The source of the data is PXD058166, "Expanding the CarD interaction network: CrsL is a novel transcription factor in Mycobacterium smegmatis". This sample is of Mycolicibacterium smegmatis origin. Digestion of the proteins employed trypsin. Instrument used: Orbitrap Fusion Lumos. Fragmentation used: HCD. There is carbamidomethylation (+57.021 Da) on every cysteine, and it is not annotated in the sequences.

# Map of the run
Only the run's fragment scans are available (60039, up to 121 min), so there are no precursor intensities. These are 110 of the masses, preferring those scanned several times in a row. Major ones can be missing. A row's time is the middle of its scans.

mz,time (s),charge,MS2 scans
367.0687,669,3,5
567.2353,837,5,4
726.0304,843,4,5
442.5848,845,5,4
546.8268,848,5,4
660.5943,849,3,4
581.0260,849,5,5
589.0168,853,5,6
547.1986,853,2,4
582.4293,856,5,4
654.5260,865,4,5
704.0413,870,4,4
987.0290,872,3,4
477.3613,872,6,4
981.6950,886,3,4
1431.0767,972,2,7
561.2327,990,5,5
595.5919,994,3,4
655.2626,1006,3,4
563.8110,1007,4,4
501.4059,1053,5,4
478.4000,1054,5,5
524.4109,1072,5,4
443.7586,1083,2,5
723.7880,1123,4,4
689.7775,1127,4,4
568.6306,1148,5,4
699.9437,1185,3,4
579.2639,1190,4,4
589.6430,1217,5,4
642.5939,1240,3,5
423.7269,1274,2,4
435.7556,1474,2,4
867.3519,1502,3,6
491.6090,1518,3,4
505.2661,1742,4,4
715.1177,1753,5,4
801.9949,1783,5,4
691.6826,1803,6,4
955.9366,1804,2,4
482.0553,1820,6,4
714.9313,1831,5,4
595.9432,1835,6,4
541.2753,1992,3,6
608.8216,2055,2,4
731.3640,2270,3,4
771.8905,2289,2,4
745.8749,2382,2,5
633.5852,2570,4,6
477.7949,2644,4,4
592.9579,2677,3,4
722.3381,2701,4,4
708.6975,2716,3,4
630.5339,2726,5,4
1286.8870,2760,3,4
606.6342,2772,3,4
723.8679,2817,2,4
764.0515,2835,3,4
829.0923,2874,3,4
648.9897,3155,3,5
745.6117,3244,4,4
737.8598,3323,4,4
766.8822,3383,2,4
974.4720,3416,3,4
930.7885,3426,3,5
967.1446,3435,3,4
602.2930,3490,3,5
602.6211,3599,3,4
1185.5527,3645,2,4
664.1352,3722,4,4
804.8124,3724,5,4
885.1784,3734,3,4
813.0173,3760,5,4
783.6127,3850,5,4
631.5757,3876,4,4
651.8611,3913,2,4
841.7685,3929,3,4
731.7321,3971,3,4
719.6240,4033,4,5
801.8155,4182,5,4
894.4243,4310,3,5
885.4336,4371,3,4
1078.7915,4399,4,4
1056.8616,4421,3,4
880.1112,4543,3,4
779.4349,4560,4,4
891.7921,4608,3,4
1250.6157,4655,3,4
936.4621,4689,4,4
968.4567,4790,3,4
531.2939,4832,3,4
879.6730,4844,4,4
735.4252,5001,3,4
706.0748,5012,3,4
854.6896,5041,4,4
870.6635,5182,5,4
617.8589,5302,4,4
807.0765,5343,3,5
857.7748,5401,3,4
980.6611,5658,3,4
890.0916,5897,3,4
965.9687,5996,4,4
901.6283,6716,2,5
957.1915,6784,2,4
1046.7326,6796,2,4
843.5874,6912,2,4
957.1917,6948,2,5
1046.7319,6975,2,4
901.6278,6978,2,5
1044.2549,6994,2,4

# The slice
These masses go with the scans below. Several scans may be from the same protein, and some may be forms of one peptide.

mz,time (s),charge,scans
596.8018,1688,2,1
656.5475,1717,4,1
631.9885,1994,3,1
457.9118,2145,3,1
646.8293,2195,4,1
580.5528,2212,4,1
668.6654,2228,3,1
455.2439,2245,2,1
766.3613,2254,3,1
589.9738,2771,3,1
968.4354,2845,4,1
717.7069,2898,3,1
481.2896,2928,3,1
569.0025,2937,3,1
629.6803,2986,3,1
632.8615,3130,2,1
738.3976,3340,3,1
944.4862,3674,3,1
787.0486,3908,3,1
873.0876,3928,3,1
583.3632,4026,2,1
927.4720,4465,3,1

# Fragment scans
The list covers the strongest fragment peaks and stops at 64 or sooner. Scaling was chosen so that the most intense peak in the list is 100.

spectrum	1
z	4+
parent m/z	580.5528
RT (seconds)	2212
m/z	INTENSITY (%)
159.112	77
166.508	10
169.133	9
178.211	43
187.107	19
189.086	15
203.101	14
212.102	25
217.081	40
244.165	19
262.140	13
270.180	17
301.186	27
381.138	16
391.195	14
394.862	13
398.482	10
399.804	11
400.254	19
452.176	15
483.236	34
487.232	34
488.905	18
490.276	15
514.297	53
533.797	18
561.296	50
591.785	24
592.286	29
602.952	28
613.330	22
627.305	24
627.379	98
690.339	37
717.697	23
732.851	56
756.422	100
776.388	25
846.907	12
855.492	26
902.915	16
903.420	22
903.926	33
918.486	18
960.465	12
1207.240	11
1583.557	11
Suggested sequence: APGWYHNLKADPNVEINVGPK
Posterior probability: 90%
Other possibilities: none close
Protein: Deazaflavin-dependent nitroreductase family protein (MSMEG_5030, A0R292)
Assignments: {"244.165": "y2 +PK", "301.186": "y3 +G", "400.254": "y4 +V", "514.297": "y5 +N", "627.379": "y6 +I", "756.422": "y7 +E", "855.492": "y8 +V", "533.797": "y10^2+ +PN", "717.697": "y19^3+", "627.305": "b11^2+", "732.851": "b13^2+ +PN", "488.905": "b13^3+", "846.907": "b15^2+ +VE", "960.465": "b17^2+ +IN"}

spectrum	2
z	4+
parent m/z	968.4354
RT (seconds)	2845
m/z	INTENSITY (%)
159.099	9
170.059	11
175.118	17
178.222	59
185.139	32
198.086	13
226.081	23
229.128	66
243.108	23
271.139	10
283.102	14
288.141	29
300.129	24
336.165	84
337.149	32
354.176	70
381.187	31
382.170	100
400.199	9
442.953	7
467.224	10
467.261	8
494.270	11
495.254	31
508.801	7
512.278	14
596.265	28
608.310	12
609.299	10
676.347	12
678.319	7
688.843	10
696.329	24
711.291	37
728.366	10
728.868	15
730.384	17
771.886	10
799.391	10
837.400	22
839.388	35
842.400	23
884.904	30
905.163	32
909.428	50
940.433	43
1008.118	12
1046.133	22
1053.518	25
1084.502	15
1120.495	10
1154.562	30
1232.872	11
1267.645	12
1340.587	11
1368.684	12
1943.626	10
Suggested sequence: no reliable match

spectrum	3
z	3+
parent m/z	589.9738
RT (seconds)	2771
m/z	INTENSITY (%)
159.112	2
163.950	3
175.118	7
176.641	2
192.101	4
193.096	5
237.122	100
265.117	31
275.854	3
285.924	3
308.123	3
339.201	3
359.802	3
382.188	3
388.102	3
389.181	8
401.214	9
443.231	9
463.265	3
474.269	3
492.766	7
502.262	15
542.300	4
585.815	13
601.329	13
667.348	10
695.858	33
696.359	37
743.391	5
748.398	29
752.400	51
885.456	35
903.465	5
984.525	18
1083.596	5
Suggested sequence: TYLGYSVVHFVTPER
Posterior probability: 99%
Other possibilities: none close
Protein: Propane 2-monooxygenase operon transcriptional activator MimR (mimR, A0QTU7)
Assignments: {"175.118": "y1 +R", "401.214": "y3 +PE", "502.262": "y4 +T", "601.329": "y5 +V", "748.398": "y6 +F", "885.456": "y7 +H", "443.231": "y7^2+", "984.525": "y8 +V", "492.766": "y8^2+", "1083.596": "y9 +V", "542.300": "y9^2+", "585.815": "y10^2+ +S", "667.348": "y11^2+ +Y", "695.858": "y12^2+ +G", "752.400": "y13^2+ +L", "265.117": "b2 +TY", "743.391": "y13-18^2+", "237.122": "a2", "308.123": "internal GYS", "696.359": "y12^2+ isotope"}

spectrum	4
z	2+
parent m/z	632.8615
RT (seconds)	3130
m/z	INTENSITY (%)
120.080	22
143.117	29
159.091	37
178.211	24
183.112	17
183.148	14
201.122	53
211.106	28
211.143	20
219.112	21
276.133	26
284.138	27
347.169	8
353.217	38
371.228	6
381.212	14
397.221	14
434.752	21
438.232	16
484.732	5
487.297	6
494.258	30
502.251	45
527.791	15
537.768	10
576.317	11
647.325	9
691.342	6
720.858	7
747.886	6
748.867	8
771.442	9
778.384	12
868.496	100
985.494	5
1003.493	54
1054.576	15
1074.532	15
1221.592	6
Suggested sequence: LPWPGNIAQLR
Posterior probability: 99%
Other possibilities: none close
Protein: Propane 2-monooxygenase operon transcriptional activator MimR (mimR, A0QTU7)
Assignments: {"487.297": "y4", "771.442": "y7 +GNI", "868.496": "y8 +P", "434.752": "y8^2+", "1054.576": "y9 +W", "527.791": "y9^2+", "576.317": "y10^2+ +P", "211.143": "b2 +LP", "397.221": "b3 +W", "647.325": "b6-18", "183.148": "a2", "159.091": "imm W"}
Probable co-eluting peptide: EVGIGFAFAPQFHPSYK, 3+, precursor 632.32. Ions: y4 494.258, y6 778.384, y8 1003.493, y9 1074.532, y10 1221.592

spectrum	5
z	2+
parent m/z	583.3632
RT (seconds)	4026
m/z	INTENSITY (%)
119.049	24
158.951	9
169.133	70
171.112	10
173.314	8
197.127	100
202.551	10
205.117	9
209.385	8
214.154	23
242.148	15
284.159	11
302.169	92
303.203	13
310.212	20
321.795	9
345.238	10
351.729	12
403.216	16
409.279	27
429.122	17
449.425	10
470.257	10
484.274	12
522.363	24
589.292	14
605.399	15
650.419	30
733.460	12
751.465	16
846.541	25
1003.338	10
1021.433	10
Suggested sequence: QIPVIVLTPVS
Posterior probability: 95%
Other possibilities: none close
Protein: Deazaflavin-dependent nitroreductase family protein (MSMEG_5030, A0R292)
Assignments: {"205.117": "y2 +VS", "302.169": "y3 +P", "403.216": "y4 +T", "242.148": "b2 +QI", "650.419": "b6", "284.159": "y3-18", "846.541": "b8-18", "214.154": "a2", "310.212": "internal IPV", "409.279": "internal PVIV", "522.363": "internal PVIVL"}

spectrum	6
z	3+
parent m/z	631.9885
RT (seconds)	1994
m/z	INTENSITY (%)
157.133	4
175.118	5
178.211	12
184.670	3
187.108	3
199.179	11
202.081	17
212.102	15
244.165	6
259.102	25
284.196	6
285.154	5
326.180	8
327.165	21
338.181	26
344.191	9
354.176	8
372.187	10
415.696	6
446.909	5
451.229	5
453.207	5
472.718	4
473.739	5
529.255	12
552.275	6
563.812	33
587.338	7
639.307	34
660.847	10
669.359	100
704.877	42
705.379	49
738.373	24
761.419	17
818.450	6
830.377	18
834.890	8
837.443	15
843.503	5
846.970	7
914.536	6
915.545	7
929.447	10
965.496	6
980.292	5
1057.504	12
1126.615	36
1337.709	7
Suggested sequence: LICRDGDVQVVSVDYR
Posterior probability: 99%
Other possibilities: none close
Protein: Lipase/esterase LipN (MSMEI_2348, I7G6G5)
Assignments: {"175.118": "y1 +R", "338.181": "y2 +Y", "453.207": "y3 +D", "552.275": "y4 +V", "639.307": "y5 +S", "738.373": "y6 +V", "837.443": "y7 +V", "965.496": "y8 +Q", "830.377": "b7", "415.696": "b7^2+", "929.447": "b8 +V", "1057.504": "b9 +Q", "529.255": "b9^2+", "199.179": "a2"}
Probable co-eluting peptide: SNGLLAPNPDAQAEVLRK, 3+, precursor 631.68. Ions: b2 202.081, b3 259.102, b4 372.187, y7 843.503, y8 914.536, y10 1126.615, y12 1337.709

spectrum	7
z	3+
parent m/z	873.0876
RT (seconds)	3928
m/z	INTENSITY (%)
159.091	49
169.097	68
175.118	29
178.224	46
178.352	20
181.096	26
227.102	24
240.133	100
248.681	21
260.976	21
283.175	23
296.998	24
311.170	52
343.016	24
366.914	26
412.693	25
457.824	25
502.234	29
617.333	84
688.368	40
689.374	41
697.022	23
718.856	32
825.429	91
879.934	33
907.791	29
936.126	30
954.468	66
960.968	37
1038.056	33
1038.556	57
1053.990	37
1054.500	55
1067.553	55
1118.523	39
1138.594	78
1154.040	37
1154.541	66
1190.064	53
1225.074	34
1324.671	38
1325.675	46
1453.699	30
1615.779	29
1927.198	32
Suggested sequence: APAAAEDAYAAYQWALEHAGGLGASR
Posterior probability: 99%
Other possibilities: none close
Protein: Lipase/esterase LipN (MSMEI_2348, I7G6G5)
Assignments: {"175.118": "y1 +R", "617.333": "y7", "688.368": "y8 +A", "825.429": "y9 +H", "954.468": "y10 +E", "1067.553": "y11 +L", "1138.594": "y12 +A", "1324.671": "y13 +W", "1615.779": "y15 +YQ", "960.968": "y18^2+ +YAA", "1053.990": "y20^2+ +DA", "1118.523": "y21^2+ +E", "1154.040": "y22^2+ +A", "1225.074": "y24^2+ +AA", "169.097": "b2 +AP", "240.133": "b3 +A", "311.170": "b4 +A", "283.175": "a4", "159.091": "imm W", "1054.500": "y20^2+ isotope", "1154.541": "y22^2+ isotope", "1325.675": "y13 isotope"}

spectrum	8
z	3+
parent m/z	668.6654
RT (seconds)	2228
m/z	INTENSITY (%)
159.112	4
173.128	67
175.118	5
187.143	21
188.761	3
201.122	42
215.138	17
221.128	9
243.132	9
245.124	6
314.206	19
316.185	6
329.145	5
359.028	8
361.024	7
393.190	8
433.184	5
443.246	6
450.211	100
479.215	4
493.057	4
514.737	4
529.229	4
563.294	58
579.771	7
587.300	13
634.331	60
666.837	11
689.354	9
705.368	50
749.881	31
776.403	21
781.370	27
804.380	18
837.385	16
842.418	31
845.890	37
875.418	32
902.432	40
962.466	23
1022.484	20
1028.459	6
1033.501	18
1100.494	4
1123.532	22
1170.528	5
Suggested sequence: SLLENDGNKADAAAALGMSR
Posterior probability: 99%
Other possibilities: none close
Protein: Propane 2-monooxygenase operon transcriptional activator MimR (mimR, A0QTU7)
Assignments: {"175.118": "y1 +R", "393.190": "y3 +MS", "450.211": "y4 +G", "563.294": "y5 +L", "634.331": "y6 +A", "705.368": "y7 +A", "776.403": "y8 +A", "962.466": "y10 +DA", "1033.501": "y11 +A", "666.837": "y14^2+ +GNK", "781.370": "y16^2+ +ND", "845.890": "y17^2+ +E", "902.432": "y18^2+ +L", "201.122": "b2 +SL", "314.206": "b3 +L", "443.246": "b4 +E", "245.124": "y2-17", "433.184": "y4-17", "173.128": "a2", "243.132": "internal LE", "329.145": "internal ADAA"}
Probable co-eluting peptide: TITFADGDTIGAR, 2+, precursor 669.34. Ions: b2 215.138, b3 316.185, y7 689.354, y8 804.380, y9 875.418, y10 1022.484, y11 1123.532

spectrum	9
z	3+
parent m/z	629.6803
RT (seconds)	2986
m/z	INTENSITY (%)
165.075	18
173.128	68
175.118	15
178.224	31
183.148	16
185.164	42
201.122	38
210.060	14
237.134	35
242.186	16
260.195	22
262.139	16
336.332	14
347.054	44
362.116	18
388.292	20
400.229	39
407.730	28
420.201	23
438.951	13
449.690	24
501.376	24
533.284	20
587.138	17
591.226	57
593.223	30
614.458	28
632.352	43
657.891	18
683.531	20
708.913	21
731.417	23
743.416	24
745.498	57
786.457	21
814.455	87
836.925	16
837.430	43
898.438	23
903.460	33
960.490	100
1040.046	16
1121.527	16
Suggested sequence: RYPGGVLAIGGDVVLMNR
Posterior probability: 99%
Other possibilities: none close
Protein: Propane 2-monooxygenase operon transcriptional activator MimR (mimR, A0QTU7)
Assignments: {"175.118": "y1 +R", "420.201": "y3 +MN", "533.284": "y4 +L", "632.352": "y5 +V", "731.417": "y6 +V", "903.460": "y8 +GD", "960.490": "y9 +G", "743.416": "b7", "814.455": "b8 +A", "407.730": "b8^2+", "786.457": "a8"}
Probable co-eluting peptide: SIVHPSYNSNTLNNDIMLIKLK, 4+, precursor 629.34. Ions: b2 201.122, y2 260.195, y3 388.292, y4 501.376, y5 614.458, y6 745.498, b8 898.438

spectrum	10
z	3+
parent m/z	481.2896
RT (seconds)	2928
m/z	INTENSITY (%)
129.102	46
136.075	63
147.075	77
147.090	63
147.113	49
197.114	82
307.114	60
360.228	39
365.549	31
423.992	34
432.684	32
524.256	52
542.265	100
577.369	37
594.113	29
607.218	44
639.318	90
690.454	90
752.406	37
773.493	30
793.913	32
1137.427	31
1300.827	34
Suggested sequence: ARQADPLLFVLAK
Posterior probability: 90%
Other possibilities: none close
Protein: Propane 2-monooxygenase operon transcriptional activator MimR (mimR, A0QTU7)
Assignments: {"147.113": "y1 +K", "577.369": "y5", "690.454": "y6 +L", "542.265": "b5", "639.318": "b6 +P", "752.406": "b7 +L", "129.102": "y1-18", "524.256": "b5-18", "360.228": "internal LFV"}

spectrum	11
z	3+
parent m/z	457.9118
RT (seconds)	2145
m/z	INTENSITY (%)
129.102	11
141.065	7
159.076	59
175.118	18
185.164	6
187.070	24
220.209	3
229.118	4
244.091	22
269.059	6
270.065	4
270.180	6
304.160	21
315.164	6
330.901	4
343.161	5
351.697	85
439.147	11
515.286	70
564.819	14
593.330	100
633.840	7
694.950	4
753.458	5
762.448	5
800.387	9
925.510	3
Suggested sequence: DAGVLVDLREER
Posterior probability: 99%
Other possibilities: none close
Protein: Lipase/esterase LipN (MSMEI_2348, I7G6G5)
Assignments: {"175.118": "y1 +R", "304.160": "y2 +E", "351.697": "y5^2+ +LRE", "515.286": "y8^2+ +LVD", "564.819": "y9^2+ +V", "593.330": "y10^2+ +G", "187.070": "b2 +DA", "244.091": "b3 +G", "343.161": "b4 +V", "800.387": "y6-17", "159.076": "a2", "315.164": "a4", "229.118": "internal DL", "270.180": "internal GVL"}

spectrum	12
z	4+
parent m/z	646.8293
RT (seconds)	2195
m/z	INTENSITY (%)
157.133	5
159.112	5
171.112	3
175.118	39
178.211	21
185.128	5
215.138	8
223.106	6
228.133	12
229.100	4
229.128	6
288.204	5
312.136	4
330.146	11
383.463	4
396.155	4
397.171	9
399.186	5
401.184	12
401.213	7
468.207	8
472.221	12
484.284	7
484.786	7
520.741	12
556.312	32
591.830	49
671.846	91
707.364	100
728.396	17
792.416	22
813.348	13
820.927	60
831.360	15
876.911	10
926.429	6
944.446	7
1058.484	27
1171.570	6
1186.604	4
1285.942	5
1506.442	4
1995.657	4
Suggested sequence: GSEHYVGTLGGLACAGSPIREPVTR
Posterior probability: 90%
Other possibilities: none close
Protein: Propane 2-monooxygenase operon transcriptional activator MimR (mimR, A0QTU7)
Assignments: {"175.118": "y1 +R", "484.284": "y8^2+", "556.312": "y10^2+ +GS", "591.830": "y11^2+ +A", "671.846": "y12^2+ +C", "707.364": "y13^2+ +A", "792.416": "y15^2+ +GL", "820.927": "y16^2+ +G", "831.360": "b8", "944.446": "b9 +L", "1058.484": "b11 +GG", "1171.570": "b12 +L", "228.133": "y4-17^2+", "813.348": "b8-18", "926.429": "b9-18", "520.741": "b11-18^2+", "157.133": "internal LA-28", "171.112": "internal LG", "185.128": "internal LA", "215.138": "internal TL", "484.786": "y8^2+ isotope"}

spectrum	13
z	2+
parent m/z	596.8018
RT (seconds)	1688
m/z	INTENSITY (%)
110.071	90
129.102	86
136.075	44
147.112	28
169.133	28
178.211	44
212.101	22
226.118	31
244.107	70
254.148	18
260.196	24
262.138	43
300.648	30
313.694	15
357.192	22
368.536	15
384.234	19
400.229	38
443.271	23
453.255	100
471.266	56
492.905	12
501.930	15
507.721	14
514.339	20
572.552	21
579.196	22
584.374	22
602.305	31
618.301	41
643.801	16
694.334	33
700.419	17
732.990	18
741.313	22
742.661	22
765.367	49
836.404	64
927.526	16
Suggested sequence: GWIAATTSTER
Posterior probability: 90%
Other possibilities: none close
Protein: Propane 2-monooxygenase operon transcriptional activator MimR (mimR, A0QTU7)
Assignments: {"694.334": "y6", "765.367": "y7 +A", "836.404": "y8 +A", "244.107": "b2 +GW", "357.192": "b3 +I"}

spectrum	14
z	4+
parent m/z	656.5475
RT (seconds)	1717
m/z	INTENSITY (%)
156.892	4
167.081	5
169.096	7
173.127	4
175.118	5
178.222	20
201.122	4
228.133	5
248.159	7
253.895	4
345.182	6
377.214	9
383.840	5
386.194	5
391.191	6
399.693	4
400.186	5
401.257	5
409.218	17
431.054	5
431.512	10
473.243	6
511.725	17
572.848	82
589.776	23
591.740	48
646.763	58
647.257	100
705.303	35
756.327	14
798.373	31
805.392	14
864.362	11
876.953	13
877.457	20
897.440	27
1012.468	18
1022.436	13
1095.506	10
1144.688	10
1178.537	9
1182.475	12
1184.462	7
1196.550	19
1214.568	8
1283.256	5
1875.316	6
Suggested sequence: TGIHPEYVDTTVQCGCGHSFTTR
Posterior probability: 90%
Other possibilities: none close
Protein: Large ribosomal subunit protein bL31 (rpmE, A0R215)
Assignments: {"175.118": "y1 +R", "377.214": "y3 +TT", "805.392": "y7", "1022.436": "y9 +GC", "511.725": "y9^2+", "1182.475": "y10 +C", "591.740": "y10^2+", "705.303": "y12^2+ +VQ", "409.218": "b4", "798.373": "b7 +PEY", "399.693": "b7^2+", "897.440": "b8 +V", "1012.468": "b9 +D", "1214.568": "b11 +TT", "646.763": "y11-18^2+", "647.257": "y11-17^2+", "1095.506": "b10-18", "1196.550": "b11-18", "173.127": "internal TV-28", "201.122": "internal TV", "228.133": "internal VQ"}

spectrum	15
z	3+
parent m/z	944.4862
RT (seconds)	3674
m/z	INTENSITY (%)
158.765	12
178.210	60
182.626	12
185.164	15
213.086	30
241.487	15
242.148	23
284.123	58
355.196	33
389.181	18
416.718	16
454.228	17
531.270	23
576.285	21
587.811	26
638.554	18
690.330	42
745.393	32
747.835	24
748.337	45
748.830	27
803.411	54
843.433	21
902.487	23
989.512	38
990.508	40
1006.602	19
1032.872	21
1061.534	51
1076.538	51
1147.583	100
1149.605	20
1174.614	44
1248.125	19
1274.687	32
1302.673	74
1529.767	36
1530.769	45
Suggested sequence: AREQFLSTGALQPDAVASSVLNSWQR
Posterior probability: 99%
Other possibilities: none close
Protein: Propane 2-monooxygenase operon transcriptional activator MimR (mimR, A0QTU7)
Assignments: {"576.285": "y4", "690.330": "y5 +N", "803.411": "y6 +L", "902.487": "y7 +V", "989.512": "y8 +S", "1076.538": "y9 +S", "1147.583": "y10 +A", "1529.767": "y14", "745.393": "b6", "416.718": "b7^2+ +S", "1061.534": "b10 +TGA", "531.270": "b10^2+", "1174.614": "b11 +L", "587.811": "b11^2+", "1302.673": "b12 +Q", "1274.687": "a12", "213.086": "internal PD", "242.148": "internal LQ", "284.123": "internal PDA", "454.228": "internal LQPD", "990.508": "y8 isotope", "1530.769": "y14 isotope"}

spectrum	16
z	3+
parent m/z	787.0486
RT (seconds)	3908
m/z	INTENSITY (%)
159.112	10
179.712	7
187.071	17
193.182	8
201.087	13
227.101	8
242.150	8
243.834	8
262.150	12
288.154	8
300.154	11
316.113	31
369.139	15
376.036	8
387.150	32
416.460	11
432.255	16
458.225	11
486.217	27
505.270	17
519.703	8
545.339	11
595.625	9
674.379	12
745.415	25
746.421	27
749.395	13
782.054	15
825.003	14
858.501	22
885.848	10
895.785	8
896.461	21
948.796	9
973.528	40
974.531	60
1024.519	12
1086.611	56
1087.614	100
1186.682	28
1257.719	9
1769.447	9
Suggested sequence: SVTVDGNTLDTTMQFMLTTQR
Posterior probability: 90%
Other possibilities: none close
Protein: Lipase/esterase LipN (MSMEI_2348, I7G6G5)
Assignments: {"505.270": "y4", "749.395": "y6 +ML", "896.461": "y7 +F", "1024.519": "y8 +Q", "288.154": "b3 +SVT", "159.112": "a2"}
Probable co-eluting peptide: ADEAVIDLAELAVSR, 2+, precursor 786.42. Ions: b2 187.071, y2 262.150, b3 316.113, b4 387.150, y4 432.255, b5 486.217, y5 545.339, y6 674.379, y7 745.415, y8 858.501, y9 973.528, y10 1086.611

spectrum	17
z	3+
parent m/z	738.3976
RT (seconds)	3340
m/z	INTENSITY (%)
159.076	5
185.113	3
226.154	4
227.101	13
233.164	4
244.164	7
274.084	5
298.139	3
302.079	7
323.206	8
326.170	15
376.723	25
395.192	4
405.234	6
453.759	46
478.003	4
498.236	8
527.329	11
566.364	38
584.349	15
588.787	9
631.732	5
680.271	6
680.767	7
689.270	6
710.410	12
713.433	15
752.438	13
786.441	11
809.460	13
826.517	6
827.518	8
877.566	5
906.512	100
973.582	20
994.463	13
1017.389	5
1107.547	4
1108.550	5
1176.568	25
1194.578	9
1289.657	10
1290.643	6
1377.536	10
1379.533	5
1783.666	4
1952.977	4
Suggested sequence: MPIHVDVSDISIPGPAGPLAAR
Posterior probability: 90%
Other possibilities: none close
Protein: Lipase/esterase LipN (MSMEI_2348, I7G6G5)
Assignments: {"527.329": "y5", "584.349": "y6 +G", "752.438": "y8 +PA", "376.723": "y8^2+", "809.460": "y9 +G", "405.234": "y9^2+", "906.512": "y10 +P", "453.759": "y10^2+", "994.463": "b9", "1107.547": "b10 +I", "1194.578": "b11 +S", "1176.568": "b11-18", "588.787": "b11-18^2+", "1289.657": "b12-18", "1108.550": "b10 isotope"}

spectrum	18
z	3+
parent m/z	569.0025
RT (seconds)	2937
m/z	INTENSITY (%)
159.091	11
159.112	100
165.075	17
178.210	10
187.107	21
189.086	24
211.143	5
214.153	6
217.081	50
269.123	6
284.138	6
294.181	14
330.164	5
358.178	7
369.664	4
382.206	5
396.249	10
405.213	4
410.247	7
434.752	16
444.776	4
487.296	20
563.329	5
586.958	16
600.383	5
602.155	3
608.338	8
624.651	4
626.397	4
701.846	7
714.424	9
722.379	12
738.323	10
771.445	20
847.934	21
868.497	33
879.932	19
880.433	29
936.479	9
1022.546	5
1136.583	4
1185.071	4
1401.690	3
Against scan 4, this peptide measures about 440.28 Da heavier. Shared peaks include that scan's y4, y7, y8 and y8^2+.
Suggested sequence: QLAKLPWPGNIAQLR
Posterior probability: 90%
Other possibilities: none close
Protein: Propane 2-monooxygenase operon transcriptional activator MimR (mimR, A0QTU7)
Assignments: {"487.296": "y4", "600.383": "y5 +I", "714.424": "y6 +N", "771.445": "y7 +G", "868.497": "y8 +P", "434.752": "y8^2+", "410.247": "b7-18^2+", "214.153": "a2", "563.329": "precursor-17^3+", "269.123": "internal PGN", "382.206": "internal PGNI", "159.091": "imm W"}

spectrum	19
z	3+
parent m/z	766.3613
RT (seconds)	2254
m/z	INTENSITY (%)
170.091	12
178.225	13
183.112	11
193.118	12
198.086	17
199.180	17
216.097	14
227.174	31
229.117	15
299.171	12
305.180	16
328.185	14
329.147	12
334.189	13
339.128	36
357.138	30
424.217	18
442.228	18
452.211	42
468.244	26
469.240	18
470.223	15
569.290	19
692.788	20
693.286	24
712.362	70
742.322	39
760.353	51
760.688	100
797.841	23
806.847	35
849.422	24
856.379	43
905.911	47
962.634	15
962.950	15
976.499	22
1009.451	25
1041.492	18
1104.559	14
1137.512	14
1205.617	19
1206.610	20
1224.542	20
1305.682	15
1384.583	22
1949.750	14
Suggested sequence: QSGTIVVEVCSQCHPFYTGK
Posterior probability: 99%
Other possibilities: none close
Protein: Large ribosomal subunit protein bL31 (rpmE, A0R215)
Assignments: {"305.180": "y3 +TGK", "468.244": "y4 +Y", "712.362": "y6 +PF", "849.422": "y7 +H", "1009.451": "y8 +C", "1137.512": "y9 +Q", "1224.542": "y10 +S", "1384.583": "y11 +C", "692.788": "y11^2+", "742.322": "y12^2+ +V", "806.847": "y13^2+ +E", "856.379": "y14^2+ +V", "905.911": "y15^2+ +V", "1041.492": "y18^2+ +GTI", "216.097": "b2 +QS", "797.841": "y13-18^2+", "198.086": "b2-18", "357.138": "b4-17", "469.240": "b5-18", "470.223": "b5-17", "569.290": "b6-17", "760.353": "precursor-18^3+", "760.688": "precursor-17^3+", "229.117": "internal VE", "328.185": "internal VVE", "693.286": "y11^2+ isotope"}

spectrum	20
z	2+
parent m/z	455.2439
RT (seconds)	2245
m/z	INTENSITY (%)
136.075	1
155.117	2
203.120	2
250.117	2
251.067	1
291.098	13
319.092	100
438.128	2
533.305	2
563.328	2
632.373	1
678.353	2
Suggested sequence: VYKATDGR
Posterior probability: 40%
Other possibilities: none close
Protein: Deazaflavin-dependent nitroreductase family protein (MSMEG_5030, A0R292), if the peptide is right
Assignments: {"563.328": "b5", "678.353": "b6 +D", "136.075": "imm Y"}

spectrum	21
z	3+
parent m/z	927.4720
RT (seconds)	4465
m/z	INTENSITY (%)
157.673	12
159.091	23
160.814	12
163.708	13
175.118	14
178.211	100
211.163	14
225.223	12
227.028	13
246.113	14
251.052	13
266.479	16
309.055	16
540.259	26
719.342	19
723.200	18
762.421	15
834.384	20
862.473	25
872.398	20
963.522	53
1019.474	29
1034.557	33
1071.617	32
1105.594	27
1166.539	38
Suggested sequence: SMIHAFANFFPLGGGGAAATTAMISALR
Posterior probability: 90%
Other possibilities: none close
Protein: Lipase/esterase LipN (MSMEI_2348, I7G6G5)
Assignments: {"175.118": "y1 +R", "862.473": "y8", "963.522": "y9 +T", "1034.557": "y10 +A", "1105.594": "y11 +A", "540.259": "b5", "872.398": "b8 +FAN", "1019.474": "b9 +F", "1166.539": "b10 +F"}

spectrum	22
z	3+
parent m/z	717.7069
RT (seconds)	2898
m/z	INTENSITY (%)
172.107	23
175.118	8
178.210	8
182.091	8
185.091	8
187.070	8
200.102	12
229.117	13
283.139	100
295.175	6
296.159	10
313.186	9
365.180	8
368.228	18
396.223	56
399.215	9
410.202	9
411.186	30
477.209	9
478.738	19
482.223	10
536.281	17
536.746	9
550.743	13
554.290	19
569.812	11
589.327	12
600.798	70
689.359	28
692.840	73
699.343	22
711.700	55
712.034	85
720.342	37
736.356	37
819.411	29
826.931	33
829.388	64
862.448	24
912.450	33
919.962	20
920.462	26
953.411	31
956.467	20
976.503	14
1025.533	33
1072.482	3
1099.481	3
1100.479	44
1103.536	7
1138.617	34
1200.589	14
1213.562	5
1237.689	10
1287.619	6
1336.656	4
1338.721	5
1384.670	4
Suggested sequence: QALDAADQTVLLDHAAELTR
Posterior probability: 99%
Other possibilities: none close
Protein: Propane 2-monooxygenase operon transcriptional activator MimR (mimR, A0QTU7)
Assignments: {"175.118": "y1 +R", "589.327": "y5", "399.215": "y7^2+ +HA", "912.450": "y8 +D", "1025.533": "y9 +L", "1138.617": "y10 +L", "569.812": "y10^2+", "1237.689": "y11 +V", "1338.721": "y12 +T", "826.931": "y15^2+ +ADQ", "862.448": "y16^2+ +A", "919.962": "y17^2+ +D", "976.503": "y18^2+ +L", "200.102": "b2 +QA", "313.186": "b3 +L", "182.091": "b2-18", "295.175": "b3-18", "296.159": "b3-17", "410.202": "b4-18", "411.186": "b4-17", "482.223": "b5-17", "172.107": "a2", "711.700": "precursor-18^3+", "712.034": "precursor-17^3+", "920.462": "y17^2+ isotope"}
Probable co-eluting peptide: AASPHSLCEFIDASPSPFHVCATAAAR, 4+, precursor 718.34. Ions: y7 720.342, y8 819.411, b9 953.411, y9 956.467, b10 1100.479, y10 1103.536, y11 1200.589, b11 1213.562, y12 1287.619, y13 1384.670

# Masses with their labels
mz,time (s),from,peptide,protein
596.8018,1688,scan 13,GWIAATTSTER,mimR
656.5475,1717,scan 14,TGIHPEYVDTTVQCGCGHSFTTR,rpmE
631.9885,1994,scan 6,LICRDGDVQVVSVDYR,Lipase/esterase LipN (I7G6G5)
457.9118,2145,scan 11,DAGVLVDLREER,Lipase/esterase LipN (I7G6G5)
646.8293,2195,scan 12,GSEHYVGTLGGLACAGSPIREPVTR,mimR
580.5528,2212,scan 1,APGWYHNLKADPNVEINVGPK,Deazaflavin-dependent nitroreductase family protein (A0R292)
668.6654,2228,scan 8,SLLENDGNKADAAAALGMSR,mimR
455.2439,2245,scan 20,VYKATDGR (only a guess),"Deazaflavin-dependent nitroreductase family protein (A0R292), if the peptide is right"
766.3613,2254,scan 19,QSGTIVVEVCSQCHPFYTGK,rpmE
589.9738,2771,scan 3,TYLGYSVVHFVTPER,mimR
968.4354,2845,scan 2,no label,-
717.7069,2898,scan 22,QALDAADQTVLLDHAAELTR,mimR
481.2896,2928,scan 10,ARQADPLLFVLAK,mimR
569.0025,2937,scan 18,QLAKLPWPGNIAQLR,mimR
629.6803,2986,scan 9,RYPGGVLAIGGDVVLMNR,mimR
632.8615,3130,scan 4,LPWPGNIAQLR,mimR
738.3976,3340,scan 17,MPIHVDVSDISIPGPAGPLAAR,Lipase/esterase LipN (I7G6G5)
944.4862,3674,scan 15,AREQFLSTGALQPDAVASSVLNSWQR,mimR
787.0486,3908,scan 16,SVTVDGNTLDTTMQFMLTTQR,Lipase/esterase LipN (I7G6G5)
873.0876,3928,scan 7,APAAAEDAYAAYQWALEHAGGLGASR,Lipase/esterase LipN (I7G6G5)
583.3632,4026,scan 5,QIPVIVLTPVS,Deazaflavin-dependent nitroreductase family protein (A0R292)
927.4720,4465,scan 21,SMIHAFANFFPLGGGGAAATTAMISALR,Lipase/esterase LipN (I7G6G5)

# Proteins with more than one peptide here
- Scans 1 and 5: 2 peptides of Deazaflavin-dependent nitroreductase family protein (MSMEG_5030, A0R292). These scans cover residues 76-96 and 139-149 of its 149 residues. Scan 20 may belong here too.
- Scans 3, 4, 8, 9, 10, 12, 13, 15, 18 and 22: 10 peptides of Propane 2-monooxygenase operon transcriptional activator MimR (mimR, A0QTU7). These scans cover residues 14-39, 144-168, 180-192, 223-240, 244-263, 355-369, 427-437, 491-505 and 551-570 of its 583 residues.
- Scans 6, 7, 11, 16, 17 and 21: 6 peptides of Lipase/esterase LipN (MSMEI_2348, I7G6G5). These scans cover residues 58-78, 111-132, 168-183, 190-215 and 333-372 of its 378 residues.
- Scans 14 and 19: 2 peptides of Large ribosomal subunit protein bL31 (rpmE, A0R215). These scans cover residues 3-25 and 29-48 of its 75 residues.